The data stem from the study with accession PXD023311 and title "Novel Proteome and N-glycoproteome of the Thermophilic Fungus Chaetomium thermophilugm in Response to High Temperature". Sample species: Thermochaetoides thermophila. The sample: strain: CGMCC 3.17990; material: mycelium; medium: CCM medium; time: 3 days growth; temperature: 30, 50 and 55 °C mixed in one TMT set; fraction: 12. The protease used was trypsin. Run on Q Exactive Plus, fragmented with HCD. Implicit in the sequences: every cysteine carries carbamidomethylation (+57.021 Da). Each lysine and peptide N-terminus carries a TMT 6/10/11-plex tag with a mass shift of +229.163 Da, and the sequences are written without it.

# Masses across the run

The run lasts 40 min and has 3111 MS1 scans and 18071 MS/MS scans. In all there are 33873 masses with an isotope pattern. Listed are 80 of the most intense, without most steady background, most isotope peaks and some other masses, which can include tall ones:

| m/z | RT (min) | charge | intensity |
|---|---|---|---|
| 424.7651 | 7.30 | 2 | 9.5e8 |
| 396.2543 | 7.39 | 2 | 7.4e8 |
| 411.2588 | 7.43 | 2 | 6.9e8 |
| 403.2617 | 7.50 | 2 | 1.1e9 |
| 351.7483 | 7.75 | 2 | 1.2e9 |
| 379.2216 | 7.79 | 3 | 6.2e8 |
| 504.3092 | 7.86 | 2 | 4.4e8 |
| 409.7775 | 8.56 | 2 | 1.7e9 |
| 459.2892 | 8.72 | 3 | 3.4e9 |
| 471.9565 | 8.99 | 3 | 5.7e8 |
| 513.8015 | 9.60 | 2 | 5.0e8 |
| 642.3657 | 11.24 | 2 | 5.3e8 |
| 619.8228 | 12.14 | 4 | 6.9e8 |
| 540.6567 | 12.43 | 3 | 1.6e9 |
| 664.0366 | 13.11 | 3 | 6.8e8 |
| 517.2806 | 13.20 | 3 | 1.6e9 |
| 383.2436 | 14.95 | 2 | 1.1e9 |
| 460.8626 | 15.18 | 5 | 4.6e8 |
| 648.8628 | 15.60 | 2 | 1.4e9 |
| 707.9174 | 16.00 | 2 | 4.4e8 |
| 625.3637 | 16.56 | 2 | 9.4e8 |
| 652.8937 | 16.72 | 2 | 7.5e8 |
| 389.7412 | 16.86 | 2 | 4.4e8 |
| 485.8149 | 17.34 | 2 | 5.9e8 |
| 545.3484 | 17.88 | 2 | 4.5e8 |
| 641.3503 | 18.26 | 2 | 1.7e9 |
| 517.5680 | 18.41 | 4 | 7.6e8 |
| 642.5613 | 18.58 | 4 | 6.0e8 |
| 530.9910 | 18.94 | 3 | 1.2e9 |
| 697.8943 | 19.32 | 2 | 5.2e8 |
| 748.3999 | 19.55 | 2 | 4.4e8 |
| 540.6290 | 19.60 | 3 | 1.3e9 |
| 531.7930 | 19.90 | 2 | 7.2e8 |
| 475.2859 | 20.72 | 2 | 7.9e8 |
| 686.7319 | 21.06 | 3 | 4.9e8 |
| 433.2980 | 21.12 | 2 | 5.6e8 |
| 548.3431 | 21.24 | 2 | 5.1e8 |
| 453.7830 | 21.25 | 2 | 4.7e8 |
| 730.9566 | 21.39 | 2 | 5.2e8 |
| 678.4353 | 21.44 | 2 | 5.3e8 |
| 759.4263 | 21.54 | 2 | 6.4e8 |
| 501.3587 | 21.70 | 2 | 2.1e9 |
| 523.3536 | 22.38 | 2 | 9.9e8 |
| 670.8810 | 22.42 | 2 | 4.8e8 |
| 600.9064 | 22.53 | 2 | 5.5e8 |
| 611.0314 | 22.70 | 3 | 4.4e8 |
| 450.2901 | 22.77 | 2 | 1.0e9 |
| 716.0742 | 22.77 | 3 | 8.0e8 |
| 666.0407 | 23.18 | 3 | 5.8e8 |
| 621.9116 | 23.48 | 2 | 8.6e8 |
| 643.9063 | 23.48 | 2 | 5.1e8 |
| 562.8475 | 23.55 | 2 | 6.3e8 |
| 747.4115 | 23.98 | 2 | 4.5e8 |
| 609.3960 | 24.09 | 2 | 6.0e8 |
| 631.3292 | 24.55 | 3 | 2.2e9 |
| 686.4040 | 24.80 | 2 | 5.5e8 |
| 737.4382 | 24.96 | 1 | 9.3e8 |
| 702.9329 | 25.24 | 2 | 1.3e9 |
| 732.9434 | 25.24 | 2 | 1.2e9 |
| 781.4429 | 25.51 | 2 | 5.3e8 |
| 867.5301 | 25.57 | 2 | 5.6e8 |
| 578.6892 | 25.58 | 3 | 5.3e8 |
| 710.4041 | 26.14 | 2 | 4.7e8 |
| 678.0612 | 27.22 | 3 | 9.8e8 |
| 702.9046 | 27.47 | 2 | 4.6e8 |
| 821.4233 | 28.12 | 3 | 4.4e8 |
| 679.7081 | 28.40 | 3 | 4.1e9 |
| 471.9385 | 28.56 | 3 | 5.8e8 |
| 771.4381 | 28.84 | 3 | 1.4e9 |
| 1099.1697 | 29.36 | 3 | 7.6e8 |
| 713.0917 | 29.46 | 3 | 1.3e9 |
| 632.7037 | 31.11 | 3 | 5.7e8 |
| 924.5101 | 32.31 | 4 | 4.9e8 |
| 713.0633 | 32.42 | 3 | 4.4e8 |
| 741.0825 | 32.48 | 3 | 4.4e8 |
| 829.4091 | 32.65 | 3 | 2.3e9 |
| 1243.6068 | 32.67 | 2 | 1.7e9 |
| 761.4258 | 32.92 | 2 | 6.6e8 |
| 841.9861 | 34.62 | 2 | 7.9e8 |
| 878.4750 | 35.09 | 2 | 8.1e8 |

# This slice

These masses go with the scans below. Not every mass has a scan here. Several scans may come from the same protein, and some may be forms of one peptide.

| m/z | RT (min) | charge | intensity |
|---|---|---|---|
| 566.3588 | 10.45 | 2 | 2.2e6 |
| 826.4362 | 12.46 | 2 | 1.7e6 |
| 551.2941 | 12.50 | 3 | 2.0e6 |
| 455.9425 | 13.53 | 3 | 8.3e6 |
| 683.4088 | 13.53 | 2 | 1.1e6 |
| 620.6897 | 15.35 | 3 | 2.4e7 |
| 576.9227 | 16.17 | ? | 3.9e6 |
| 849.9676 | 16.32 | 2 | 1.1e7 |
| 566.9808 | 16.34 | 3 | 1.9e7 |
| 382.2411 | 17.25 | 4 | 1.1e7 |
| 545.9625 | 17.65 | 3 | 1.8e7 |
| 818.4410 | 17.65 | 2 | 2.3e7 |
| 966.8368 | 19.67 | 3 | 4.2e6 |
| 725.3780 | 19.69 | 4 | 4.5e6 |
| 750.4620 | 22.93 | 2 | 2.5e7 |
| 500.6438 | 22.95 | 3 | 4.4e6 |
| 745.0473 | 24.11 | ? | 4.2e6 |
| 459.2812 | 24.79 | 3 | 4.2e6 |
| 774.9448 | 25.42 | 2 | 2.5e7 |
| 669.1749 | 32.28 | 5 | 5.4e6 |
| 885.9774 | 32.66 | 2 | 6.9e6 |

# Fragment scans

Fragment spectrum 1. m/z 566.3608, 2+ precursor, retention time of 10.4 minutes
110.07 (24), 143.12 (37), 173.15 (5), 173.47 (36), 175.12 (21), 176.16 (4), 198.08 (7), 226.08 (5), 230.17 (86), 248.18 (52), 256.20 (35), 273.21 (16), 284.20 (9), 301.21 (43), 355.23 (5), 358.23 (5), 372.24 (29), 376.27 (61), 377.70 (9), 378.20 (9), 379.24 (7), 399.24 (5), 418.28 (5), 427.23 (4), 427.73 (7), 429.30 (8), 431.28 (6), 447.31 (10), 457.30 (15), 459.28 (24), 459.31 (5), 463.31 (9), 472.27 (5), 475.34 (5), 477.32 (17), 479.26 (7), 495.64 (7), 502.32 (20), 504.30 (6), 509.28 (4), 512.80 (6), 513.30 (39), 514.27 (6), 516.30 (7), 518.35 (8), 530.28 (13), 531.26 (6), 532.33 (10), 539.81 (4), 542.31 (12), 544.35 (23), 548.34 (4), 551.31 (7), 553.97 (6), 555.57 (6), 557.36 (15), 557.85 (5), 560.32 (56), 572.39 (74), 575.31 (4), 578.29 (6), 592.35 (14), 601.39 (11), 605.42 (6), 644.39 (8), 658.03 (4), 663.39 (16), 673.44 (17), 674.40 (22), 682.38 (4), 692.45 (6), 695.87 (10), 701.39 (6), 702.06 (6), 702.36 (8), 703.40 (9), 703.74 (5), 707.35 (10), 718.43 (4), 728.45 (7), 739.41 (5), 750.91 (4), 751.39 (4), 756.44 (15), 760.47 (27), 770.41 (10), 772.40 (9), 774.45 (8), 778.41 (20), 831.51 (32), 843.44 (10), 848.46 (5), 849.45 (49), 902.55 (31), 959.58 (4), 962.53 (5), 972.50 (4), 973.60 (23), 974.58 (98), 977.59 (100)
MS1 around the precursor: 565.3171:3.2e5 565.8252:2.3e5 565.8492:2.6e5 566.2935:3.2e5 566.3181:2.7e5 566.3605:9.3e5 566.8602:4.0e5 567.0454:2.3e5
Matches: {"AASTPVK": 0.95}
Protein: Nucleoporin POM34 (POM34, G0S7R3, Chaetomium thermophilum)
Annotation: {"intact tag": 230.17, "y3": 572.39, "y1": 376.27, "b4": 560.32, "b1": 301.21, "y6": 831.51, "b2": 372.24, "y5": 760.47, "b3": 459.28, "y4": 673.44, "a1": 273.21, "p-H2O++": 557.36, "b6": 756.44, "b4-H2O": 542.31, "a4": 532.33, "a6": 728.45, "a3": 431.28, "p-NH3++": 557.85, "y2": 475.34}

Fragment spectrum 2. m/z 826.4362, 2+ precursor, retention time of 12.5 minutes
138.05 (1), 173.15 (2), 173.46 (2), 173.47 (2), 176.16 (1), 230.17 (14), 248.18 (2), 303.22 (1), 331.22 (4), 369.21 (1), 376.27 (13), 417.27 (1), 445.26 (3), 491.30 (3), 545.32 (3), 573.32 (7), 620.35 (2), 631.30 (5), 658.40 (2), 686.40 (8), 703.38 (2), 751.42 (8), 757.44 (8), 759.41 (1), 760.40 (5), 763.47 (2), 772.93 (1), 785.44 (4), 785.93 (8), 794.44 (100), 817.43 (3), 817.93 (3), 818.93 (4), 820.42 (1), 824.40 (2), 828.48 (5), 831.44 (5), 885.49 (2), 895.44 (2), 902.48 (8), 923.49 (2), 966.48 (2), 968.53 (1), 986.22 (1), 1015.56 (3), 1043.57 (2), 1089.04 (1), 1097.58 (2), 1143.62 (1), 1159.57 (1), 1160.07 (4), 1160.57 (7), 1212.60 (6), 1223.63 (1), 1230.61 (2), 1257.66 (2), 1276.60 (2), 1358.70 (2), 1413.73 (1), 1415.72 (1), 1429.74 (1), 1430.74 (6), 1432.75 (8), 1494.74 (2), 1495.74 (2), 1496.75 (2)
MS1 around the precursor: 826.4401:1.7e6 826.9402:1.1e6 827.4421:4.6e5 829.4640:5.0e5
Matches: {"TNQLAAGM(ox)EDK": 0.99}
Protein: Mitochondrial import inner membrane translocase subunit TIM44 (CTHT_0056450, G0SC98, Chaetomium thermophilum)
Annotation: {"p-CH4SO++": 794.44, "intact tag": 230.17, "y1": 376.27, "b5": 757.44, "y7-CH4SO": 902.48, "b4": 686.40, "b3": 573.32, "b10-CH4SO": 1212.60, "b6": 828.48, "y6-CH4SO": 831.44, "y5-CH4SO": 760.40, "b1": 331.22, "p-NH3++": 817.93, "y8-CH4SO": 1015.56, "b2": 445.26, "y2": 491.30, "p-H2O++": 817.43, "a3": 545.32, "y10-CH4SO": 1257.66, "y6": 895.44, "y3": 620.35, "a4": 658.40, "y4-CH4SO": 703.38, "y7": 966.48, "b7": 885.49, "y5": 824.40, "b9-CH4SO": 1097.58, "b10": 1276.60, "a2": 417.27, "b8-CH4SO": 968.53, "y9-CH4SO": 1143.62, "a1": 303.22}

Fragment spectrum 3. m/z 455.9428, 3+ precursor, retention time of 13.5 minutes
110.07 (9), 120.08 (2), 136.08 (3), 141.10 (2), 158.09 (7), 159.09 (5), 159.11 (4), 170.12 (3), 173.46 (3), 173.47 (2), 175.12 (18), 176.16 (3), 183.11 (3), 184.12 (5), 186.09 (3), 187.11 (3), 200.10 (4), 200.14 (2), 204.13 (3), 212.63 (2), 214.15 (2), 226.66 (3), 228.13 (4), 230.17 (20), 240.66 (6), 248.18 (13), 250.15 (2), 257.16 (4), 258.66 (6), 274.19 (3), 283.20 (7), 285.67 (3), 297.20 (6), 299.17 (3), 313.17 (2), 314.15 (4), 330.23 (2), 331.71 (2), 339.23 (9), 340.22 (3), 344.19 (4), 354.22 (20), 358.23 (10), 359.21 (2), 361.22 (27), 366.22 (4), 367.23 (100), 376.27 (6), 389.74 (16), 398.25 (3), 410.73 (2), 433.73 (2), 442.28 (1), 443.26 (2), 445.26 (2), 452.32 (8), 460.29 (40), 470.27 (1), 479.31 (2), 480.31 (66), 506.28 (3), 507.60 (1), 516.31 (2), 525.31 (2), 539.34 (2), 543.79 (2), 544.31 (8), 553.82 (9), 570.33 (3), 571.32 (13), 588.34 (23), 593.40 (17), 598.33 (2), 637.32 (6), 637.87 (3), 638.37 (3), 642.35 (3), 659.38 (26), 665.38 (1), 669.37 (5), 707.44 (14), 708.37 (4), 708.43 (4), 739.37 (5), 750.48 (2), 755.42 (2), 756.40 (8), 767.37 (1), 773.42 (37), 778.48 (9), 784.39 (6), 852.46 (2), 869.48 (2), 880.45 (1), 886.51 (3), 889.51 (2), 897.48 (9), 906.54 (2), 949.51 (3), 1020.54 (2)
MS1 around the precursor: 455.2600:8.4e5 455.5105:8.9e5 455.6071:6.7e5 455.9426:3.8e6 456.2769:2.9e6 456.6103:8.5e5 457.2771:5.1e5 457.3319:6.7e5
Matches: {"HILNAQVSVR": 0.99}
Protein: CHY-type domain-containing protein (CTHT_0069860, G0SHF7, Chaetomium thermophilum)
Annotation: {"b1": 367.23, "b2": 480.31, "y4": 460.29, "y7": 773.42, "y3": 361.22, "y6": 659.38, "y5": 588.34, "b4++": 354.22, "intact tag": 230.17, "y1": 175.12, "b3": 593.40, "b5++": 389.74, "b4": 707.44, "y5-NH3": 571.32, "a1": 339.23, "H immonium": 110.07, "b5": 778.48, "y7-NH3": 756.40, "a2": 452.32, "y1-NH3": 158.09, "b3++": 297.20, "b2++": 240.66, "b1++": 184.12, "internal-LN": 228.13, "internal-VS-CO": 159.11, "y3-NH3": 344.19, "internal-NAQ": 314.15, "y2-NH3": 257.16, "internal-AQ": 200.10, "y2": 274.19, "y8": 886.51, "y6-NH3": 642.35, "internal-VS": 187.11, "y5-H2O": 570.33, "y5-H2O++": 285.67, "internal-NA": 186.09, "internal-LNA": 299.17, "y7-H2O": 755.42, "y4-NH3": 443.26, "y8-NH3": 869.48, "b6": 906.54, "b6-NH3": 889.51, "b6-NH3++": 445.26, "a5": 750.48, "internal-LN-CO": 200.14, "y4-H2O": 442.28}

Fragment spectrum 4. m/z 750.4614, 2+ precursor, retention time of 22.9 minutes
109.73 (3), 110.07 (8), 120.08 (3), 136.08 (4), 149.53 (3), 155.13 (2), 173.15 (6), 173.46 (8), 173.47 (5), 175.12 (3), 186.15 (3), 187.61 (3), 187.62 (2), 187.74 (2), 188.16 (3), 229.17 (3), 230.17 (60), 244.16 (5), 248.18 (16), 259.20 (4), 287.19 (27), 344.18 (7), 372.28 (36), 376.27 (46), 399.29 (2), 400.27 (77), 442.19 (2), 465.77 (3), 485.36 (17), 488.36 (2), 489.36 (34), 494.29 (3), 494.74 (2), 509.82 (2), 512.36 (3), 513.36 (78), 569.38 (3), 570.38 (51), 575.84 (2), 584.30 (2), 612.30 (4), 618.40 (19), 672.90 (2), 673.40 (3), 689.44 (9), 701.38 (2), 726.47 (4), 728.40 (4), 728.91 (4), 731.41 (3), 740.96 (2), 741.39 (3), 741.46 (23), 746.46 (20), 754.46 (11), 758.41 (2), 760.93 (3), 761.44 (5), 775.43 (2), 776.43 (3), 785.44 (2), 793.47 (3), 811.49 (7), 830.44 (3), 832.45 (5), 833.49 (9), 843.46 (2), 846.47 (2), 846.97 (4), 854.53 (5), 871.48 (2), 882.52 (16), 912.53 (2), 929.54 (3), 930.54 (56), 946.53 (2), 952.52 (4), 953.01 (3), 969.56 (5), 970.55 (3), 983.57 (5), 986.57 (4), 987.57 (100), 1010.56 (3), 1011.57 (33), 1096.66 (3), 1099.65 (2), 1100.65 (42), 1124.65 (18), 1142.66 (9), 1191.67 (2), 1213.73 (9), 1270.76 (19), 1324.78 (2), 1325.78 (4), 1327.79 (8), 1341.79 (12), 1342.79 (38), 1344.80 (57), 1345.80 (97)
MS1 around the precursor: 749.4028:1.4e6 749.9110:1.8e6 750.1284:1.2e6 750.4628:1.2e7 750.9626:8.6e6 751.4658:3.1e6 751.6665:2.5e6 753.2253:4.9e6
Matches: {"GLLGPSGAELK": 0.99}
Protein: AB hydrolase-1 domain-containing protein (CTHT_0007740, G0RYS6, Chaetomium thermophilum)
Annotation: {"y8": 987.57, "b3": 513.36, "b2": 400.27, "intact tag": 230.17, "y7": 930.54, "b4": 570.38, "y1": 376.27, "y9": 1100.65, "a2": 372.28, "y2": 489.36, "b9": 1011.57, "b1": 287.19, "p-H2O++": 741.46, "y5": 746.46, "y3": 618.40, "b10": 1124.65, "a3": 485.36, "b8": 882.52, "b6": 754.46, "y10": 1213.73, "y4": 689.44, "y6": 833.49, "b7": 811.49, "y8-H2O": 969.56, "a9": 983.57, "a8": 854.53, "a6": 726.47, "a1": 259.20, "y7++": 465.77, "y8-NH3": 970.55, "a10": 1096.66, "b7-H2O": 793.47, "y8++": 494.29, "y7-H2O": 912.53, "internal-PSGAE": 442.19}

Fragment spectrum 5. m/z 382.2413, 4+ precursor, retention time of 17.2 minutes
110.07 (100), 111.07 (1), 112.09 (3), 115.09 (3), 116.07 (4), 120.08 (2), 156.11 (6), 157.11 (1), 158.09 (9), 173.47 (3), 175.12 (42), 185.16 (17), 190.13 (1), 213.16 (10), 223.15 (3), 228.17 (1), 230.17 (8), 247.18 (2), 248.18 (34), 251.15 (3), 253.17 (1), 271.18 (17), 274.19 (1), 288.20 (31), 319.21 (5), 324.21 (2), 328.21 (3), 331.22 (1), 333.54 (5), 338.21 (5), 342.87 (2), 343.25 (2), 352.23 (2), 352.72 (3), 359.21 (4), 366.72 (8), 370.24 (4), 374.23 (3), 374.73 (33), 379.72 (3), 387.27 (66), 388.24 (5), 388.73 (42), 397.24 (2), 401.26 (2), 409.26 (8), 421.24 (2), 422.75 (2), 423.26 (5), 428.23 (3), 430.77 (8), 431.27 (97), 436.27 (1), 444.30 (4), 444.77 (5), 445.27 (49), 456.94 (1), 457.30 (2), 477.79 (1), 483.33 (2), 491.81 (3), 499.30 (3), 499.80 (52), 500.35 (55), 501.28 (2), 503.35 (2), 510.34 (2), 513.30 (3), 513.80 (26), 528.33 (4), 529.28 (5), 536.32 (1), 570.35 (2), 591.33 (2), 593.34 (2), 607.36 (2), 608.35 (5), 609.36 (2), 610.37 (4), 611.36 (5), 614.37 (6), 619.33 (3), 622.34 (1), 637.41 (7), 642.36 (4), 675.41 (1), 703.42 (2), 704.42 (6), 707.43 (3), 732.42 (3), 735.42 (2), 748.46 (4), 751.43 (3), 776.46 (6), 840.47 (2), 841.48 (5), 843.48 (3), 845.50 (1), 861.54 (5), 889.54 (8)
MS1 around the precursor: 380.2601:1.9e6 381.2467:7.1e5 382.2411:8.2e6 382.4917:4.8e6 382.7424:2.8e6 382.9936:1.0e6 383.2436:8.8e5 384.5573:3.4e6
Matches: unknown

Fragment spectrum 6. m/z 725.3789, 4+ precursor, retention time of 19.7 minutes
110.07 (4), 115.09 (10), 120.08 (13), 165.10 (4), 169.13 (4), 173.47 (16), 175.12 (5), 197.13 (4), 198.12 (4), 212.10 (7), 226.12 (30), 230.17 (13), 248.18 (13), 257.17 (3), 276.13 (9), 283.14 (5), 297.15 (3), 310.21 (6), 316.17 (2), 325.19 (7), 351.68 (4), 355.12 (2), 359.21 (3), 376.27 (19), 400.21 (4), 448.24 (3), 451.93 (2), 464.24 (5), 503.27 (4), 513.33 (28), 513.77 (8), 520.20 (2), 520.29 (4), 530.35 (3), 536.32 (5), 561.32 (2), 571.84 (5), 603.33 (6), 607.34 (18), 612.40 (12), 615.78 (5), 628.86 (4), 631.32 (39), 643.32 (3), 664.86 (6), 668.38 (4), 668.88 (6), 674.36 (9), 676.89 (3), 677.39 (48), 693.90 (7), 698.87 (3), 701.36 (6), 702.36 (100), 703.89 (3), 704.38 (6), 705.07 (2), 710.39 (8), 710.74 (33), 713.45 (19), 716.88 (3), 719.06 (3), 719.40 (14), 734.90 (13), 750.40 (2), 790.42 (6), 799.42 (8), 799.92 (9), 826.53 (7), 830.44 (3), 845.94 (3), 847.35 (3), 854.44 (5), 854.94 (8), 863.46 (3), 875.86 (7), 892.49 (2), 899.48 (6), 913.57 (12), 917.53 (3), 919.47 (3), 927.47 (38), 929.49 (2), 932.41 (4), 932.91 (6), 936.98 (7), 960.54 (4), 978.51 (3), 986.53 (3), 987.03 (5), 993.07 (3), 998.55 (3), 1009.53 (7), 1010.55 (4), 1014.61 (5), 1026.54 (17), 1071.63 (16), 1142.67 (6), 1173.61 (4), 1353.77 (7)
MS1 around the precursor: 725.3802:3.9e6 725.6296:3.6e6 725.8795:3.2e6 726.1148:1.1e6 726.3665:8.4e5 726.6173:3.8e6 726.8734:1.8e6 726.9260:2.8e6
Matches: {"ESGQAPQVFQEDPNAGTSLTVHK": 0.99}
Protein: Mitochondrial import inner membrane translocase subunit TIM44 (CTHT_0056450, G0SC98, Chaetomium thermophilum)
Annotation: {"b5": 702.36, "y11++": 677.39, "b4": 631.32, "b7": 927.47, "internal-PQ": 226.12, "y2": 513.33, "y4": 713.45, "y1": 376.27, "b8": 1026.54, "y8": 1071.63, "F immonium": 120.08, "intact tag": 230.17, "y12++": 734.90, "y6": 913.57, "y3": 612.40, "internal-FQ": 276.13, "y14-NH3++": 854.94, "y11": 1353.77, "internal-PN": 212.10, "internal-PQV": 325.19, "y15++": 936.98, "y5": 826.53, "a7": 899.48, "y9": 1142.67, "a4": 603.33, "y13-H2O++": 790.42, "y11-NH3++": 668.88, "y14-H2O++": 854.44, "y8++": 536.32, "y7": 1014.61, "y9++": 571.84, "internal-PNA": 283.14, "H immonium": 110.07, "b9": 1173.61, "y10++": 628.86, "y11-H2O++": 668.38, "internal-PQ-CO": 198.12, "b3": 503.27, "a8": 998.55, "b1": 359.21, "y2++": 257.17, "internal-QAP": 297.15, "y14++": 863.46, "internal-FQED": 520.20, "y11+++": 451.93}

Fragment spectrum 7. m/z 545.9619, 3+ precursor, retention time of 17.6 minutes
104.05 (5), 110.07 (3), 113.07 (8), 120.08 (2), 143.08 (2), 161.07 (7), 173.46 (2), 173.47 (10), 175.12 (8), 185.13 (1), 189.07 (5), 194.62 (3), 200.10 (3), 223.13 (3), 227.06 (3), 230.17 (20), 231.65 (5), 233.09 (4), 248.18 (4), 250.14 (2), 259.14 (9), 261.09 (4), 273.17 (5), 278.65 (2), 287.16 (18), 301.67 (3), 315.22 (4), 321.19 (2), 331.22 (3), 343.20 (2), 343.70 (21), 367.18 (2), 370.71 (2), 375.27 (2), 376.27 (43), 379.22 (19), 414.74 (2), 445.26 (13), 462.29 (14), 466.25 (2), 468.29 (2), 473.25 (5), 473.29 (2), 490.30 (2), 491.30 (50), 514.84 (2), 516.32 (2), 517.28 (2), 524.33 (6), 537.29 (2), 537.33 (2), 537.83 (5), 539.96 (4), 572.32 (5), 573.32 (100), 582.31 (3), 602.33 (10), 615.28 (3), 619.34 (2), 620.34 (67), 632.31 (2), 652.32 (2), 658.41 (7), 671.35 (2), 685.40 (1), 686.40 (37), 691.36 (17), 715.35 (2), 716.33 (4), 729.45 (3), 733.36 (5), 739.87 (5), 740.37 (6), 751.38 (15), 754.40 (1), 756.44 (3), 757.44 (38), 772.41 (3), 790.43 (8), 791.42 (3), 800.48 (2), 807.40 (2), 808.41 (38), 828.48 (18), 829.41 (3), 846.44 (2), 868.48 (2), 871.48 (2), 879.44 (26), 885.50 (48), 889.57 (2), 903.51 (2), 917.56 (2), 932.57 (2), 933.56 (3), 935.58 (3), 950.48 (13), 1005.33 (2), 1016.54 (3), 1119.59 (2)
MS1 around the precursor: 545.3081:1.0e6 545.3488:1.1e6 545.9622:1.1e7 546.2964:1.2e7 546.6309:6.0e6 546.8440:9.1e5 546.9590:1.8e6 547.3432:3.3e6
Compared with scan 2, the neutral mass is about 15.99 Da lighter. The peaks in common include scan 2's b3, b4, b5, b6, b7, y1, y2 and y3. Shifted by that mass: scan 2's y5 to 808.41, y6 to 879.44, y7 to 950.48.
Matches: {"TNQLAAGMEDK": 0.99}
Protein: Mitochondrial import inner membrane translocase subunit TIM44 (CTHT_0056450, G0SC98, Chaetomium thermophilum)
Annotation: {"b3": 573.32, "y3": 620.34, "y2": 491.30, "b7": 885.50, "y1": 376.27, "y5": 808.41, "b5": 757.44, "b4": 686.40, "y6": 879.44, "intact tag": 230.17, "b6": 828.48, "y4": 751.38, "b2": 445.26, "y7": 950.48, "y3-H2O": 602.33, "a4": 658.41, "internal-GM-CO": 161.07, "M immonium": 104.05, "internal-GM": 189.07, "internal-ME-CO": 233.09, "p-H2O+++": 539.96, "internal-ME": 261.09, "y3-H2O++": 301.67, "b8": 1016.54, "b1": 331.22, "internal-AAG": 200.10, "a5": 729.45, "a6": 800.48, "y2-H2O": 473.29, "internal-AA": 143.08, "b7-NH3": 868.48, "internal-LA": 185.13}

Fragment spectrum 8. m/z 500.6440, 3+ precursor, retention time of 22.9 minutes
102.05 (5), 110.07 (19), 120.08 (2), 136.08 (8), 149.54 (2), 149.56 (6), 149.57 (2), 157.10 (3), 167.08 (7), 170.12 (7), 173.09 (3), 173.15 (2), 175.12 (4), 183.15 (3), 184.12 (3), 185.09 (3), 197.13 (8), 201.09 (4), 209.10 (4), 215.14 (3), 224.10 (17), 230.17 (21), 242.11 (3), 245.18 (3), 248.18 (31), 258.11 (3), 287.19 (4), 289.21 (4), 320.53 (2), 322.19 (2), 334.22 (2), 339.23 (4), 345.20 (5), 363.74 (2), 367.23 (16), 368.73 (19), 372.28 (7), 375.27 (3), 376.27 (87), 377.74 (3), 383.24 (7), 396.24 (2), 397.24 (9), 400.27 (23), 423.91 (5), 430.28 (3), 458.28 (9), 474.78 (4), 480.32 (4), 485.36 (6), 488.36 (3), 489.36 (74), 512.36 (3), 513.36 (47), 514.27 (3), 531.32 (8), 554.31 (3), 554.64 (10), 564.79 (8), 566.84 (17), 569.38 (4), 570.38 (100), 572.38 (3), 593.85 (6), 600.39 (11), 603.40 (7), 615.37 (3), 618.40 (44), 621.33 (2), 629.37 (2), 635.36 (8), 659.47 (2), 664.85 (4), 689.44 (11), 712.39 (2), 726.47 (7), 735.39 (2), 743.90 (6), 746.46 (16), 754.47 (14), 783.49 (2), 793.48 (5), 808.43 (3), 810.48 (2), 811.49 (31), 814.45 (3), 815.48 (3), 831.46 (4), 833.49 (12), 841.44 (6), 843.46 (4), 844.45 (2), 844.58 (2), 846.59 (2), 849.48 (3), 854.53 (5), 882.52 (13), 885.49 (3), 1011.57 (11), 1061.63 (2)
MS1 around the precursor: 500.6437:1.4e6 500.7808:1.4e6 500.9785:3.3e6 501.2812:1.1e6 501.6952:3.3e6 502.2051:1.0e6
The same neutral mass as scan 4, at another charge and at about the same time. Shared peaks include scan 4's b8, b9, y1, y2, y3, y4, y5 and y6.
Matches: {"GLLGPSGAELK": 0.99}
Protein: AB hydrolase-1 domain-containing protein (CTHT_0007740, G0RYS6, Chaetomium thermophilum)
Annotation: {"b4": 570.38, "y1": 376.27, "y2": 489.36, "b3": 513.36, "y3": 618.40, "b7": 811.49, "b2": 400.27, "intact tag": 230.17, "internal-GPS-H2O": 224.10, "y5": 746.46, "b6": 754.47, "b8": 882.52, "y6": 833.49, "b9": 1011.57, "y3-H2O": 600.39, "y4": 689.44, "internal-PS-H2O": 167.08, "a6": 726.47, "a2": 372.28, "a3": 485.36, "a8": 854.53, "E immonium": 102.05, "b7-H2O": 793.48, "internal-AE": 201.09, "b1": 287.19, "y6-H2O": 815.48, "internal-GPS": 242.11, "internal-PS": 185.09, "y2++": 245.18, "internal-GAE": 258.11, "internal-PS-CO": 157.10, "internal-AE-CO": 173.09, "a7": 783.49}

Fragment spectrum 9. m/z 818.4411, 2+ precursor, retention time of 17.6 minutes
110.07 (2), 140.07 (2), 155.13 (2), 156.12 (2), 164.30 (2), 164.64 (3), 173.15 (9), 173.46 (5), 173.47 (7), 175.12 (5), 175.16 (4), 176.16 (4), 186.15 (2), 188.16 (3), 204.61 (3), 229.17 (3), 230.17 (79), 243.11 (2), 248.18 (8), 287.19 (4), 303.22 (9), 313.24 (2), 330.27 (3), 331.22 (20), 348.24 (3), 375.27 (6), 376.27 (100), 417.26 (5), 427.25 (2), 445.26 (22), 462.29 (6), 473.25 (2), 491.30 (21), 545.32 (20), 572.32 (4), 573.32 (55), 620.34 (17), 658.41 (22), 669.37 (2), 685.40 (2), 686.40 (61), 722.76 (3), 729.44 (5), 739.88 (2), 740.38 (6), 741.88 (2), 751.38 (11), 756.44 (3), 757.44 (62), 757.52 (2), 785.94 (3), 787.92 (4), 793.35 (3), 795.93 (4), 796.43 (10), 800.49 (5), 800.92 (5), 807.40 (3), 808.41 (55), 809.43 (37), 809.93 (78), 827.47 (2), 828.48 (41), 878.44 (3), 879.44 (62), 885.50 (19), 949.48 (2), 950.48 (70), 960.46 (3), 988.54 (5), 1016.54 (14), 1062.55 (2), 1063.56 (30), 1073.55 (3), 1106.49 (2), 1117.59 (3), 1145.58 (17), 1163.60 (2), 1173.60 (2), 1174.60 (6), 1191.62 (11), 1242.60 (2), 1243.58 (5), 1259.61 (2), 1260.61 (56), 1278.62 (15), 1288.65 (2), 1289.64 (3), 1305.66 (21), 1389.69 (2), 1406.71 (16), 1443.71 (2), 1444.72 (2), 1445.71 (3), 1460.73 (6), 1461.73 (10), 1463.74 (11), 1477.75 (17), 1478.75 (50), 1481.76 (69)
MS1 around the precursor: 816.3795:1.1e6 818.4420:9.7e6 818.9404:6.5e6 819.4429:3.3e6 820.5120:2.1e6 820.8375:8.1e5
The same neutral mass as scan 7, at another charge and at about the same time. Recurring here: that scan's b8, y1, y2, y3, y4, y5, y6 and y7.
Matches: {"TNQLAAGMEDK": 0.99}
Protein: Mitochondrial import inner membrane translocase subunit TIM44 (CTHT_0056450, G0SC98, Chaetomium thermophilum)
Annotation: {"y1": 376.27, "intact tag": 230.17, "p-NH3++": 809.93, "y7": 950.48, "b5": 757.44, "y6": 879.44, "b4": 686.40, "b10": 1260.61, "b3": 573.32, "y5": 808.41, "b6": 828.48, "p-H2O++": 809.43, "y8": 1063.56, "a4": 658.41, "b2": 445.26, "y10": 1305.66, "y2": 491.30, "b1": 331.22, "a3": 545.32, "b7": 885.50, "b9": 1145.58, "y3": 620.34, "b8": 1016.54, "y9": 1191.62, "y4": 751.38, "a1": 303.22, "y9-NH3": 1174.60, "a8": 988.54, "a2": 417.26, "a5": 729.44, "b10-NH3": 1243.58, "a9": 1117.59, "y10-NH3 isotope": 1289.64, "internal-NQ": 243.11, "y10-NH3": 1288.65, "b10-H2O": 1242.60, "b2-H2O": 427.25, "y9-H2O": 1173.60, "b4-NH3": 669.37}

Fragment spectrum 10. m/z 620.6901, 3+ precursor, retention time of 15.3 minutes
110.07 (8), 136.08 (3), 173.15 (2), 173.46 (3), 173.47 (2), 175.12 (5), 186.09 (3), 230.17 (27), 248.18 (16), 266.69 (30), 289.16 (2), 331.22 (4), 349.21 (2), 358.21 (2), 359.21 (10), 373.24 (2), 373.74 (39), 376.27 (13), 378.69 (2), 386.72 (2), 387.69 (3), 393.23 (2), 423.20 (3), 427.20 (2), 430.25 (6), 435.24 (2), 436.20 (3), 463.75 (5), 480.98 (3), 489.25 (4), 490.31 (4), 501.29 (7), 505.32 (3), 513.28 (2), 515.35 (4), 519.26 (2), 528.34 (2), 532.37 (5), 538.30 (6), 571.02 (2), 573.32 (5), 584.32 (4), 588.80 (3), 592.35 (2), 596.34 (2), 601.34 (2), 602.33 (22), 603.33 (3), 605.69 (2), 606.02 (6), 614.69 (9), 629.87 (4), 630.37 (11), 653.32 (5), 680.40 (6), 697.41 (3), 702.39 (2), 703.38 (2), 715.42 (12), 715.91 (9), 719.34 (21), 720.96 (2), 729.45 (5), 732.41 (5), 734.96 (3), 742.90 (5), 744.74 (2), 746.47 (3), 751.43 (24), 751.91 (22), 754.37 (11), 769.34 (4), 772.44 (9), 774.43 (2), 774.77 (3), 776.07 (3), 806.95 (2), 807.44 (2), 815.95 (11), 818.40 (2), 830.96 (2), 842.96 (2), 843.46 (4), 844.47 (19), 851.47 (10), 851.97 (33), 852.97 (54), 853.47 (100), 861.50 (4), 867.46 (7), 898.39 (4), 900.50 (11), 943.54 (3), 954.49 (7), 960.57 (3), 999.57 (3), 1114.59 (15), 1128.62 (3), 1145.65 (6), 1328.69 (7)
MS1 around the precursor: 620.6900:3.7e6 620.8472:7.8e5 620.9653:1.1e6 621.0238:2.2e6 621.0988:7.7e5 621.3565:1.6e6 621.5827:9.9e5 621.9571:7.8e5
Matches: {"EAATIGQVDVDRK": 0.99}
Protein: AB hydrolase-1 domain-containing protein (CTHT_0007740, G0RYS6, Chaetomium thermophilum)
Annotation: {"y4++": 373.74, "y2++": 266.69, "intact tag": 230.17, "y12++": 751.43, "b4": 602.33, "y5-NH3": 844.47, "b9": 1114.59, "y1": 376.27, "b5": 715.42, "y3-NH3": 630.37, "b7": 900.50, "b1": 359.21, "y11++": 715.91, "b6": 772.44, "p-H2O+++": 614.69, "b11": 1328.69, "b3": 501.29, "y10++": 680.40, "y8": 1145.65, "b2": 430.25, "y8++": 573.32, "b12++": 742.90, "y4-NH3": 729.45, "y2": 532.37, "y9++": 629.87, "y2-NH3": 515.35, "y5": 861.50, "b4-H2O": 584.32, "a1": 331.22, "y4": 746.47, "b8": 999.57, "y6": 960.57, "internal-GQ": 186.09, "y6-NH3": 943.54, "y8-NH3": 1128.62, "b5-H2O": 697.41}

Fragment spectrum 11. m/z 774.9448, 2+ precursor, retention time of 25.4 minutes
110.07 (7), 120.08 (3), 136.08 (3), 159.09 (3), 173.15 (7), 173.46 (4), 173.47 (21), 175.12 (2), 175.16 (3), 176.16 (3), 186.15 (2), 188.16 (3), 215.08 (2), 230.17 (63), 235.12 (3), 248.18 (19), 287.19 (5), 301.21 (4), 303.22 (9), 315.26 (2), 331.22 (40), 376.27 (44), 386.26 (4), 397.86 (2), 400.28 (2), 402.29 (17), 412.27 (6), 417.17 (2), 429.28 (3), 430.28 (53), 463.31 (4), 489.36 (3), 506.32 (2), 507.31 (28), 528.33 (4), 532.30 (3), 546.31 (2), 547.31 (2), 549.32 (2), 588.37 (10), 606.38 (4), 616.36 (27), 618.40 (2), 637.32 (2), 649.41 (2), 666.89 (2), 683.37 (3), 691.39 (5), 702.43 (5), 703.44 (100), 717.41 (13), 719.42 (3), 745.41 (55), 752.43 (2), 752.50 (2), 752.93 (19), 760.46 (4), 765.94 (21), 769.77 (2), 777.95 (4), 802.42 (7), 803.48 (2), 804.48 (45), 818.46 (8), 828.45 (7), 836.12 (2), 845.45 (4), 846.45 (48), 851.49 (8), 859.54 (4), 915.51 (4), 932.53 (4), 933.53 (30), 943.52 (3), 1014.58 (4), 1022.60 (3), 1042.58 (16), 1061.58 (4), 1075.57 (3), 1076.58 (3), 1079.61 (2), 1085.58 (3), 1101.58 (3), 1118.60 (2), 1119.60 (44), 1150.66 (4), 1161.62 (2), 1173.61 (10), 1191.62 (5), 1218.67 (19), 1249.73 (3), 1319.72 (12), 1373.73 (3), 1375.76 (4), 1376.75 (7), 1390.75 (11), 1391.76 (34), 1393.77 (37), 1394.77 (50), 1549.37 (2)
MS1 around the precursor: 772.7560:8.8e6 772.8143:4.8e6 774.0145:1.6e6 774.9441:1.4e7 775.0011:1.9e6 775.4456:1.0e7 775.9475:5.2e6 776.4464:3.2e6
Matches: {"TVWETPVMK": 0.99}
Protein: Mitochondrial import inner membrane translocase subunit TIM44 (CTHT_0056450, G0SC98, Chaetomium thermophilum)
Annotation: {"y4": 703.44, "intact tag": 230.17, "b4": 745.41, "b2": 430.28, "b5": 846.45, "y5": 804.48, "y1": 376.27, "y7": 1119.60, "b1": 331.22, "y6": 933.53, "y2": 507.31, "b3": 616.36, "p-H2O++": 765.94, "y8": 1218.67, "a2": 402.29, "b7": 1042.58, "a4": 717.41, "b8": 1173.61, "a3": 588.37, "a1": 303.22, "a5": 818.46, "b5-H2O": 828.45, "b2-H2O": 412.27, "y3": 606.38, "y6-H2O": 915.51, "a7": 1014.58, "W immonium": 159.09, "internal-WET": 417.17}

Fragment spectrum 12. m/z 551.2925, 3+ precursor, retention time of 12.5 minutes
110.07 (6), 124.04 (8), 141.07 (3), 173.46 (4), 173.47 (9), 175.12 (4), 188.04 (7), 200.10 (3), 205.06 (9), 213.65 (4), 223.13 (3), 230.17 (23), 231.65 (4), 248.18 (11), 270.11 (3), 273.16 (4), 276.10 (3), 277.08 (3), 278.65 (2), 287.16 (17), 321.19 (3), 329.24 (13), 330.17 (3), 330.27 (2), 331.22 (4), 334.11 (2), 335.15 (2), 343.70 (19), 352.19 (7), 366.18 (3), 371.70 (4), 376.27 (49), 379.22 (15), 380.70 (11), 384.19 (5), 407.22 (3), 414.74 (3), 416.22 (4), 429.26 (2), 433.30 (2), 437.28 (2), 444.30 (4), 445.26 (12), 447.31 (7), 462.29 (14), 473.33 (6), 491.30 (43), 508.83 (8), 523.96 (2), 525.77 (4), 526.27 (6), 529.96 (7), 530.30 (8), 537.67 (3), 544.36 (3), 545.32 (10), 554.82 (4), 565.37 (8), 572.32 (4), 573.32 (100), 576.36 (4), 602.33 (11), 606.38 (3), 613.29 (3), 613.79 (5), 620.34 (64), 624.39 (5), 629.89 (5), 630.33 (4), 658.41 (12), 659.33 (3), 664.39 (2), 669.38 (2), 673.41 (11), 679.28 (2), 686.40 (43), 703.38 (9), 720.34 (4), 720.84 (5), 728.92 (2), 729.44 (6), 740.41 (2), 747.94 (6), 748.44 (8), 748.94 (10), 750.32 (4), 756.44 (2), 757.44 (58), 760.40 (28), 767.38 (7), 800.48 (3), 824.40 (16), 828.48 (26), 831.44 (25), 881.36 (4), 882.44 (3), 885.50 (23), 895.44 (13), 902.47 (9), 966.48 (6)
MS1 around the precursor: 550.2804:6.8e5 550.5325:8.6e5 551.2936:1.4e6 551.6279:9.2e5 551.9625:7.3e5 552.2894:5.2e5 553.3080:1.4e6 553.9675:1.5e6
The same neutral mass as scan 2, in a different charge state and at about the same time. Shared peaks include that scan's b6, b7, y1, y2, y3, y5, y6 and y7.
Matches: {"TNQLAAGM(ox)EDK": 0.99}
Protein: Mitochondrial import inner membrane translocase subunit TIM44 (CTHT_0056450, G0SC98, Chaetomium thermophilum)
Annotation: {"b3": 573.32, "y3": 620.34, "b5": 757.44, "y1": 376.27, "b4": 686.40, "y2": 491.30, "y5-CH4SO": 760.40, "b6": 828.48, "y6-CH4SO": 831.44, "b7": 885.50, "intact tag": 230.17, "y5": 824.40, "y6": 895.44, "a4": 658.41, "b2": 445.26, "y3-H2O": 602.33, "a3": 545.32, "y7-CH4SO": 902.47, "internal-GM(ox)": 205.06, "y4-CH4SO": 703.38, "p-CH4SO+++ isotope": 530.30, "p-CH4SO+++": 529.96, "y4": 767.38, "y4-CH4SO++": 352.19, "a5": 729.44, "y7": 966.48, "y4++": 384.19, "b1": 331.22, "internal-AGM(ox)": 276.10, "internal-AAG": 200.10, "internal-M(ox)E": 277.08, "a6": 800.48, "internal-GM(ox)E": 334.11, "b4-NH3": 669.38, "b5-NH3": 740.41}

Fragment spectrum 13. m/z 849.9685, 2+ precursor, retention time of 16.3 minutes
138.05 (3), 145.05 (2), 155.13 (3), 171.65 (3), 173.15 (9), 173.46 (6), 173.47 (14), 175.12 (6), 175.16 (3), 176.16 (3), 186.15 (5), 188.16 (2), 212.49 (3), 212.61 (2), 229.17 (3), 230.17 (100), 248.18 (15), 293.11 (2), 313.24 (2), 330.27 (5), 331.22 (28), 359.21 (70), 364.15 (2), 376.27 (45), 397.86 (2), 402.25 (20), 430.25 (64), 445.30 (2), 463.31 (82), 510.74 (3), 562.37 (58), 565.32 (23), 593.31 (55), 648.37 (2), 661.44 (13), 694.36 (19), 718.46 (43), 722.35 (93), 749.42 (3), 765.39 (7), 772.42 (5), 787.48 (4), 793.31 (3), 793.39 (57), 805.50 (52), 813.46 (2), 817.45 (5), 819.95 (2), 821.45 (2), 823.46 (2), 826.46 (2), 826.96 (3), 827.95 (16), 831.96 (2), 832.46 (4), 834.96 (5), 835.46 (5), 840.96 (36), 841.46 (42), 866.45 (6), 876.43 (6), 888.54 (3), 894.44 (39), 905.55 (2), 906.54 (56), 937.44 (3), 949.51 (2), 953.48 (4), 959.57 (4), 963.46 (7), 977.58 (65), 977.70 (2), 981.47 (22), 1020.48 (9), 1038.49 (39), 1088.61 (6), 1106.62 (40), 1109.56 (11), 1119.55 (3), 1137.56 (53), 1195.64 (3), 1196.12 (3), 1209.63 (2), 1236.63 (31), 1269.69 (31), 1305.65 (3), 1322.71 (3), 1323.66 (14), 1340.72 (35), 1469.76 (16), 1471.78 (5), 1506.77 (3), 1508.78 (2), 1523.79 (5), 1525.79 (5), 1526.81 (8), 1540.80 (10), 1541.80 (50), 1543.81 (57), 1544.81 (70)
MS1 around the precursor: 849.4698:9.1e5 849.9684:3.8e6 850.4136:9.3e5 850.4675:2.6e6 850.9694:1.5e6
Matches: {"EAYEATSGVVSK": 0.99}
Protein: Mitochondrial import inner membrane translocase subunit TIM44 (CTHT_0056450, G0SC98, Chaetomium thermophilum)
Annotation: {"intact tag": 230.17, "b4": 722.35, "y2": 463.31, "b1": 359.21, "y8": 977.58, "b2": 430.25, "y3": 562.37, "b5": 793.39, "y7": 906.54, "b3": 593.31, "b9": 1137.56, "y6": 805.50, "y1": 376.27, "y5": 718.46, "p-H2O++ isotope": 841.46, "y9": 1106.62, "b6": 894.44, "b8": 1038.49, "p-H2O++": 840.96, "y11": 1340.72, "b10": 1236.63, "y10": 1269.69, "a1": 331.22, "a3": 565.32, "b7": 981.47, "a2": 402.25, "a4": 694.36, "b11": 1323.66, "y4": 661.44, "a9": 1109.56, "b8-H2O": 1020.48, "b7-H2O": 963.46, "a5": 765.39, "a6": 866.45, "b6-H2O": 876.43, "y9-H2O": 1088.61, "a7": 953.48, "y8-H2O": 959.57, "y6-H2O": 787.48, "b9-H2O": 1119.55, "y11-H2O": 1322.71, "y7-H2O": 888.54, "b11-H2O": 1305.65, "y2-H2O": 445.30, "internal-AYE": 364.15, "internal-YE": 293.11}

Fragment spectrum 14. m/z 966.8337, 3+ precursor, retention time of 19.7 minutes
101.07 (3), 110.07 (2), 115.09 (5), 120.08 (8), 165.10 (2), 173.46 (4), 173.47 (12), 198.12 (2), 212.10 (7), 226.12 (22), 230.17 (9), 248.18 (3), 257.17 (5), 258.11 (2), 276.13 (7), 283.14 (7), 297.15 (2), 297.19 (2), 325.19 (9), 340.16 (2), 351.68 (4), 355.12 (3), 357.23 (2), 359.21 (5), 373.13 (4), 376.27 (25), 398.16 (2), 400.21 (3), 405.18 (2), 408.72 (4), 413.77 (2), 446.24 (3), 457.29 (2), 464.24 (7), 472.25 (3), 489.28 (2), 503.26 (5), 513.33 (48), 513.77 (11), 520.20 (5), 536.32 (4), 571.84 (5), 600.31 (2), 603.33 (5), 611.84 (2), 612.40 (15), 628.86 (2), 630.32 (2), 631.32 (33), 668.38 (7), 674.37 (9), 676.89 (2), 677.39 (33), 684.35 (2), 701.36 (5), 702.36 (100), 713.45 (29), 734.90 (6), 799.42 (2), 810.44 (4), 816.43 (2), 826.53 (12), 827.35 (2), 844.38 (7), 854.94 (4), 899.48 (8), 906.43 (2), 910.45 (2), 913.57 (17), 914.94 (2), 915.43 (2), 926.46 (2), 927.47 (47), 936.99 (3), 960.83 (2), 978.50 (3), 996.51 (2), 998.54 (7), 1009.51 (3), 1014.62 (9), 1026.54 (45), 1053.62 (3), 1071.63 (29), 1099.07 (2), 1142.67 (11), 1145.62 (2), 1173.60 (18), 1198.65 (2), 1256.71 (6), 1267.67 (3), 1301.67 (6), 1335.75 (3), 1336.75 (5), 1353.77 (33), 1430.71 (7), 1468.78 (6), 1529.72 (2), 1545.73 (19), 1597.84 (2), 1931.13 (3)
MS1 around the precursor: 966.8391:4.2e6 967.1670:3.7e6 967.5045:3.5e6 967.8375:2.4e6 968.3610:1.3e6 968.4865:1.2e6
The same neutral mass as scan 6, at another charge and at about the same time. The peaks in common include that scan's y8++, y9, y9++, y10++, y11, y11++, y12++ and y15++.
Matches: {"ESGQAPQVFQEDPNAGTSLTVHK": 0.99}
Protein: Mitochondrial import inner membrane translocase subunit TIM44 (CTHT_0056450, G0SC98, Chaetomium thermophilum)
Annotation: {"b5": 702.36, "y2": 513.33, "b7": 927.47, "b8": 1026.54, "y11": 1353.77, "y11++": 677.39, "b4": 631.32, "y4": 713.45, "y8": 1071.63, "y1": 376.27, "internal-PQ": 226.12, "b12": 1545.73, "b9": 1173.60, "y6": 913.57, "y3": 612.40, "y5": 826.53, "y9": 1142.67, "intact tag": 230.17, "y7": 1014.62, "a5": 674.37, "internal-PQV": 325.19, "F immonium": 120.08, "a7": 899.48, "internal-FQ": 276.13, "b11": 1430.71, "a8": 998.54, "internal-PN": 212.10, "y11-H2O++": 668.38, "internal-PNA": 283.14, "b10": 1301.67, "y12++": 734.90, "y12": 1468.78, "y10": 1256.71, "y2++": 257.17, "a4": 603.33, "internal-FQED": 520.20, "y9++": 571.84, "b3": 503.26, "b1": 359.21, "internal-QED": 373.13, "y8++": 536.32, "y14-NH3++": 854.94, "b8-NH3": 1009.51, "b2": 446.24, "y8-H2O": 1053.62, "y11-H2O": 1335.75, "internal-QED-H2O": 355.12, "internal-PQVF": 472.25, "Q immonium": 101.07, "y15++": 936.99, "y13": 1597.84, "y10++": 628.86, "y4++": 357.23, "H immonium": 110.07, "b7-NH3": 910.45, "p-H2O+++": 960.83, "internal-PQVFQ": 600.31, "y5++": 413.77, "b5-H2O": 684.35, "internal-PQ-CO": 198.12, "y6++": 457.29, "internal-QAP": 297.15, "b6": 799.42, "y18++": 1099.07, "internal-FQE": 405.18, "internal-QE": 258.11, "internal-PNAG": 340.16, "a9": 1145.62}

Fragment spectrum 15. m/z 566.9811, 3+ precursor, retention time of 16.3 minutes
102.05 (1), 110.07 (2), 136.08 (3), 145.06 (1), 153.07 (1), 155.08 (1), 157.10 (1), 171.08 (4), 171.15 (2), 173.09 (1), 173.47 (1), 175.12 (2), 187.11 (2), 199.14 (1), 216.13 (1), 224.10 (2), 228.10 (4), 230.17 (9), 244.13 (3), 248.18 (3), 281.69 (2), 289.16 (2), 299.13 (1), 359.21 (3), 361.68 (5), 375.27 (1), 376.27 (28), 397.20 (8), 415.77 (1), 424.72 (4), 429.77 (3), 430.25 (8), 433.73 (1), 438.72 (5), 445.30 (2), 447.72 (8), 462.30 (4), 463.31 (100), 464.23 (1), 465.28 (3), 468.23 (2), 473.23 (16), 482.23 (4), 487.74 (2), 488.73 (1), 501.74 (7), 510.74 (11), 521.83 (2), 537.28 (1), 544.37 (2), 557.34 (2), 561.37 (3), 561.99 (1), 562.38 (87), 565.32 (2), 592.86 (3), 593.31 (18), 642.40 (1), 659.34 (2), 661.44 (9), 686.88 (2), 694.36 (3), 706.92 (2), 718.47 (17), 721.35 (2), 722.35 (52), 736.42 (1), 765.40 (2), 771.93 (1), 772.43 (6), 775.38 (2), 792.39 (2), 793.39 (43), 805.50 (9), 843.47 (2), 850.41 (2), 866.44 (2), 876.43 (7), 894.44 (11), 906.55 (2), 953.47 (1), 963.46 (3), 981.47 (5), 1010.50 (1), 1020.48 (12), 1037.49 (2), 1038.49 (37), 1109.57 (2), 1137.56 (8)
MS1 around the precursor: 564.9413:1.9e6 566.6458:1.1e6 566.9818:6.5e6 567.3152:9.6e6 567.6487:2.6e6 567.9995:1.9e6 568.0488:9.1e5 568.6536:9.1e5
The same neutral mass as scan 13, in a different charge state and at about the same time. The peaks in common include scan 13's b9, y1, y2, y3, y4, y5, y6 and y7.
Matches: {"EAYEATSGVVSK": 0.99}
Protein: Mitochondrial import inner membrane translocase subunit TIM44 (CTHT_0056450, G0SC98, Chaetomium thermophilum)
Annotation: {"y2": 463.31, "y3": 562.38, "b4": 722.35, "b5": 793.39, "b8": 1038.49, "y1": 376.27, "b3": 593.31, "y5": 718.47, "b8-H2O": 1020.48, "b6": 894.44, "intact tag": 230.17, "y6": 805.50, "y4": 661.44, "b2": 430.25, "b9": 1137.56, "b6-H2O": 876.43, "b7": 981.47, "a4": 694.36, "b1": 359.21, "internal-SGV": 244.13, "Y immonium": 136.08, "b7-H2O": 963.46, "a5": 765.40, "b5-H2O": 775.38, "internal-VV-CO": 171.15, "a9": 1109.57, "a6": 866.44, "a3": 565.32, "y3-H2O": 544.37, "y3++": 281.69, "internal-VS": 187.11, "y7": 906.55, "y2-H2O": 445.30, "internal-AT-H2O": 155.08, "E immonium": 102.05, "a8": 1010.50, "internal-GV": 157.10, "internal-AT": 173.09, "internal-VV": 199.14, "a7": 953.47, "internal-SG": 145.06}

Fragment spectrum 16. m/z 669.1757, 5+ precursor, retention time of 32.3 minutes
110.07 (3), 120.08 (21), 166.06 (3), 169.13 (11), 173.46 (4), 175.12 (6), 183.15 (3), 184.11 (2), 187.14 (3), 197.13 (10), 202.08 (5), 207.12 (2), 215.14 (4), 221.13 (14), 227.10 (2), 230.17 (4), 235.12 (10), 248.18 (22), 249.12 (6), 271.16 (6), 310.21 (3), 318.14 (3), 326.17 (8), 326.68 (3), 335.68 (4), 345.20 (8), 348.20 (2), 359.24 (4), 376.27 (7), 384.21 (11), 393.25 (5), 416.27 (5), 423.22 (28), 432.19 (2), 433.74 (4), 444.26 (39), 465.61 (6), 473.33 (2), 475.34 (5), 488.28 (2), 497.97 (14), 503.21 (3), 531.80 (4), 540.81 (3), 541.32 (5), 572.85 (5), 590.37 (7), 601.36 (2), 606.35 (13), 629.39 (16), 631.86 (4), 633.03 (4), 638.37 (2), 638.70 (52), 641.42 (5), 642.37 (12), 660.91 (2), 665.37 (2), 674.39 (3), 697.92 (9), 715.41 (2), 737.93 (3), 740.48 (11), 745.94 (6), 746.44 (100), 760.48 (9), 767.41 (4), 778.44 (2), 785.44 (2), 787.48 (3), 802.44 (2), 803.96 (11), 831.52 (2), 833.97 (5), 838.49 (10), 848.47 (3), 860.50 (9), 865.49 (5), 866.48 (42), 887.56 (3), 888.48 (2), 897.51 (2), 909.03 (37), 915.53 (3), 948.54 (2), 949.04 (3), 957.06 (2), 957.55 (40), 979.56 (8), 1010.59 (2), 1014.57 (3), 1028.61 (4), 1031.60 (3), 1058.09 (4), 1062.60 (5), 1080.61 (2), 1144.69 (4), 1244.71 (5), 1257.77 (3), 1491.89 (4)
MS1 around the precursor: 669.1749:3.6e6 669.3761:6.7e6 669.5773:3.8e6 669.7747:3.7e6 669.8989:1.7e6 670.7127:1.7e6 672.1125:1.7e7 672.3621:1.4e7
Matches: no reliable match

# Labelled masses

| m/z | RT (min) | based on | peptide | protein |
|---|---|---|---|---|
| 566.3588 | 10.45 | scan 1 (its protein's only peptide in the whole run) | AASTPVK | POM34 (rests on one peptide) |
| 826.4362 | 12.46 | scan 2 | TNQLAAGM(ox)EDK | Mitochondrial import inner membrane translocase subunit TIM44 (G0SC98) |
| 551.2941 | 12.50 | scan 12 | TNQLAAGM(ox)EDK | Mitochondrial import inner membrane translocase subunit TIM44 (G0SC98) |
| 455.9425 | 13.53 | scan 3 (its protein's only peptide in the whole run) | HILNAQVSVR | CHY-type domain-containing protein (G0SHF7) (rests on one peptide) |
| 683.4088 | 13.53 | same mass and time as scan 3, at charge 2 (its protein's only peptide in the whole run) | HILNAQVSVR | CHY-type domain-containing protein (G0SHF7) (rests on one peptide) |
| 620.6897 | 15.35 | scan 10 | EAATIGQVDVDRK | AB hydrolase-1 domain-containing protein (G0RYS6) |
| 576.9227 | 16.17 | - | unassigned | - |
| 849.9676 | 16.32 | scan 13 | EAYEATSGVVSK | Mitochondrial import inner membrane translocase subunit TIM44 (G0SC98) |
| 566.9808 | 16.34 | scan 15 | EAYEATSGVVSK | Mitochondrial import inner membrane translocase subunit TIM44 (G0SC98) |
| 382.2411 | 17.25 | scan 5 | unassigned | - |
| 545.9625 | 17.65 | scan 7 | TNQLAAGMEDK | Mitochondrial import inner membrane translocase subunit TIM44 (G0SC98) |
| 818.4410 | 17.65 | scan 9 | TNQLAAGMEDK | Mitochondrial import inner membrane translocase subunit TIM44 (G0SC98) |
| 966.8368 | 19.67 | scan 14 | ESGQAPQVFQEDPNAGTSLTVHK | Mitochondrial import inner membrane translocase subunit TIM44 (G0SC98) |
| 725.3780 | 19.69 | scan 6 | ESGQAPQVFQEDPNAGTSLTVHK | Mitochondrial import inner membrane translocase subunit TIM44 (G0SC98) |
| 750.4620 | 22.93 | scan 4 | GLLGPSGAELK | AB hydrolase-1 domain-containing protein (G0RYS6) |
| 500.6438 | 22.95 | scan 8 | GLLGPSGAELK | AB hydrolase-1 domain-containing protein (G0RYS6) |
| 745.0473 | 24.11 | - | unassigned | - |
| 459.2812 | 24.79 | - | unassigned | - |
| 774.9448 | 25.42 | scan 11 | TVWETPVMK | Mitochondrial import inner membrane translocase subunit TIM44 (G0SC98) |
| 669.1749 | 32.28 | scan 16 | unassigned | - |
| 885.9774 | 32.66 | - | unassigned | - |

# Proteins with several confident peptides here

- Scans 2, 6, 7, 9, 11, 12, 13, 14 and 15: 4 peptides of Mitochondrial import inner membrane translocase subunit TIM44 (CTHT_0056450, G0SC98, Chaetomium thermophilum). These scans cover residues 184-195, 214-222, 285-307 and 474-484 of its 522 residues.
- Scans 4, 8 and 10: 2 peptides of AB hydrolase-1 domain-containing protein (CTHT_0007740, G0RYS6, Chaetomium thermophilum). These scans cover residues 87-99 and 507-517 of its 542 residues.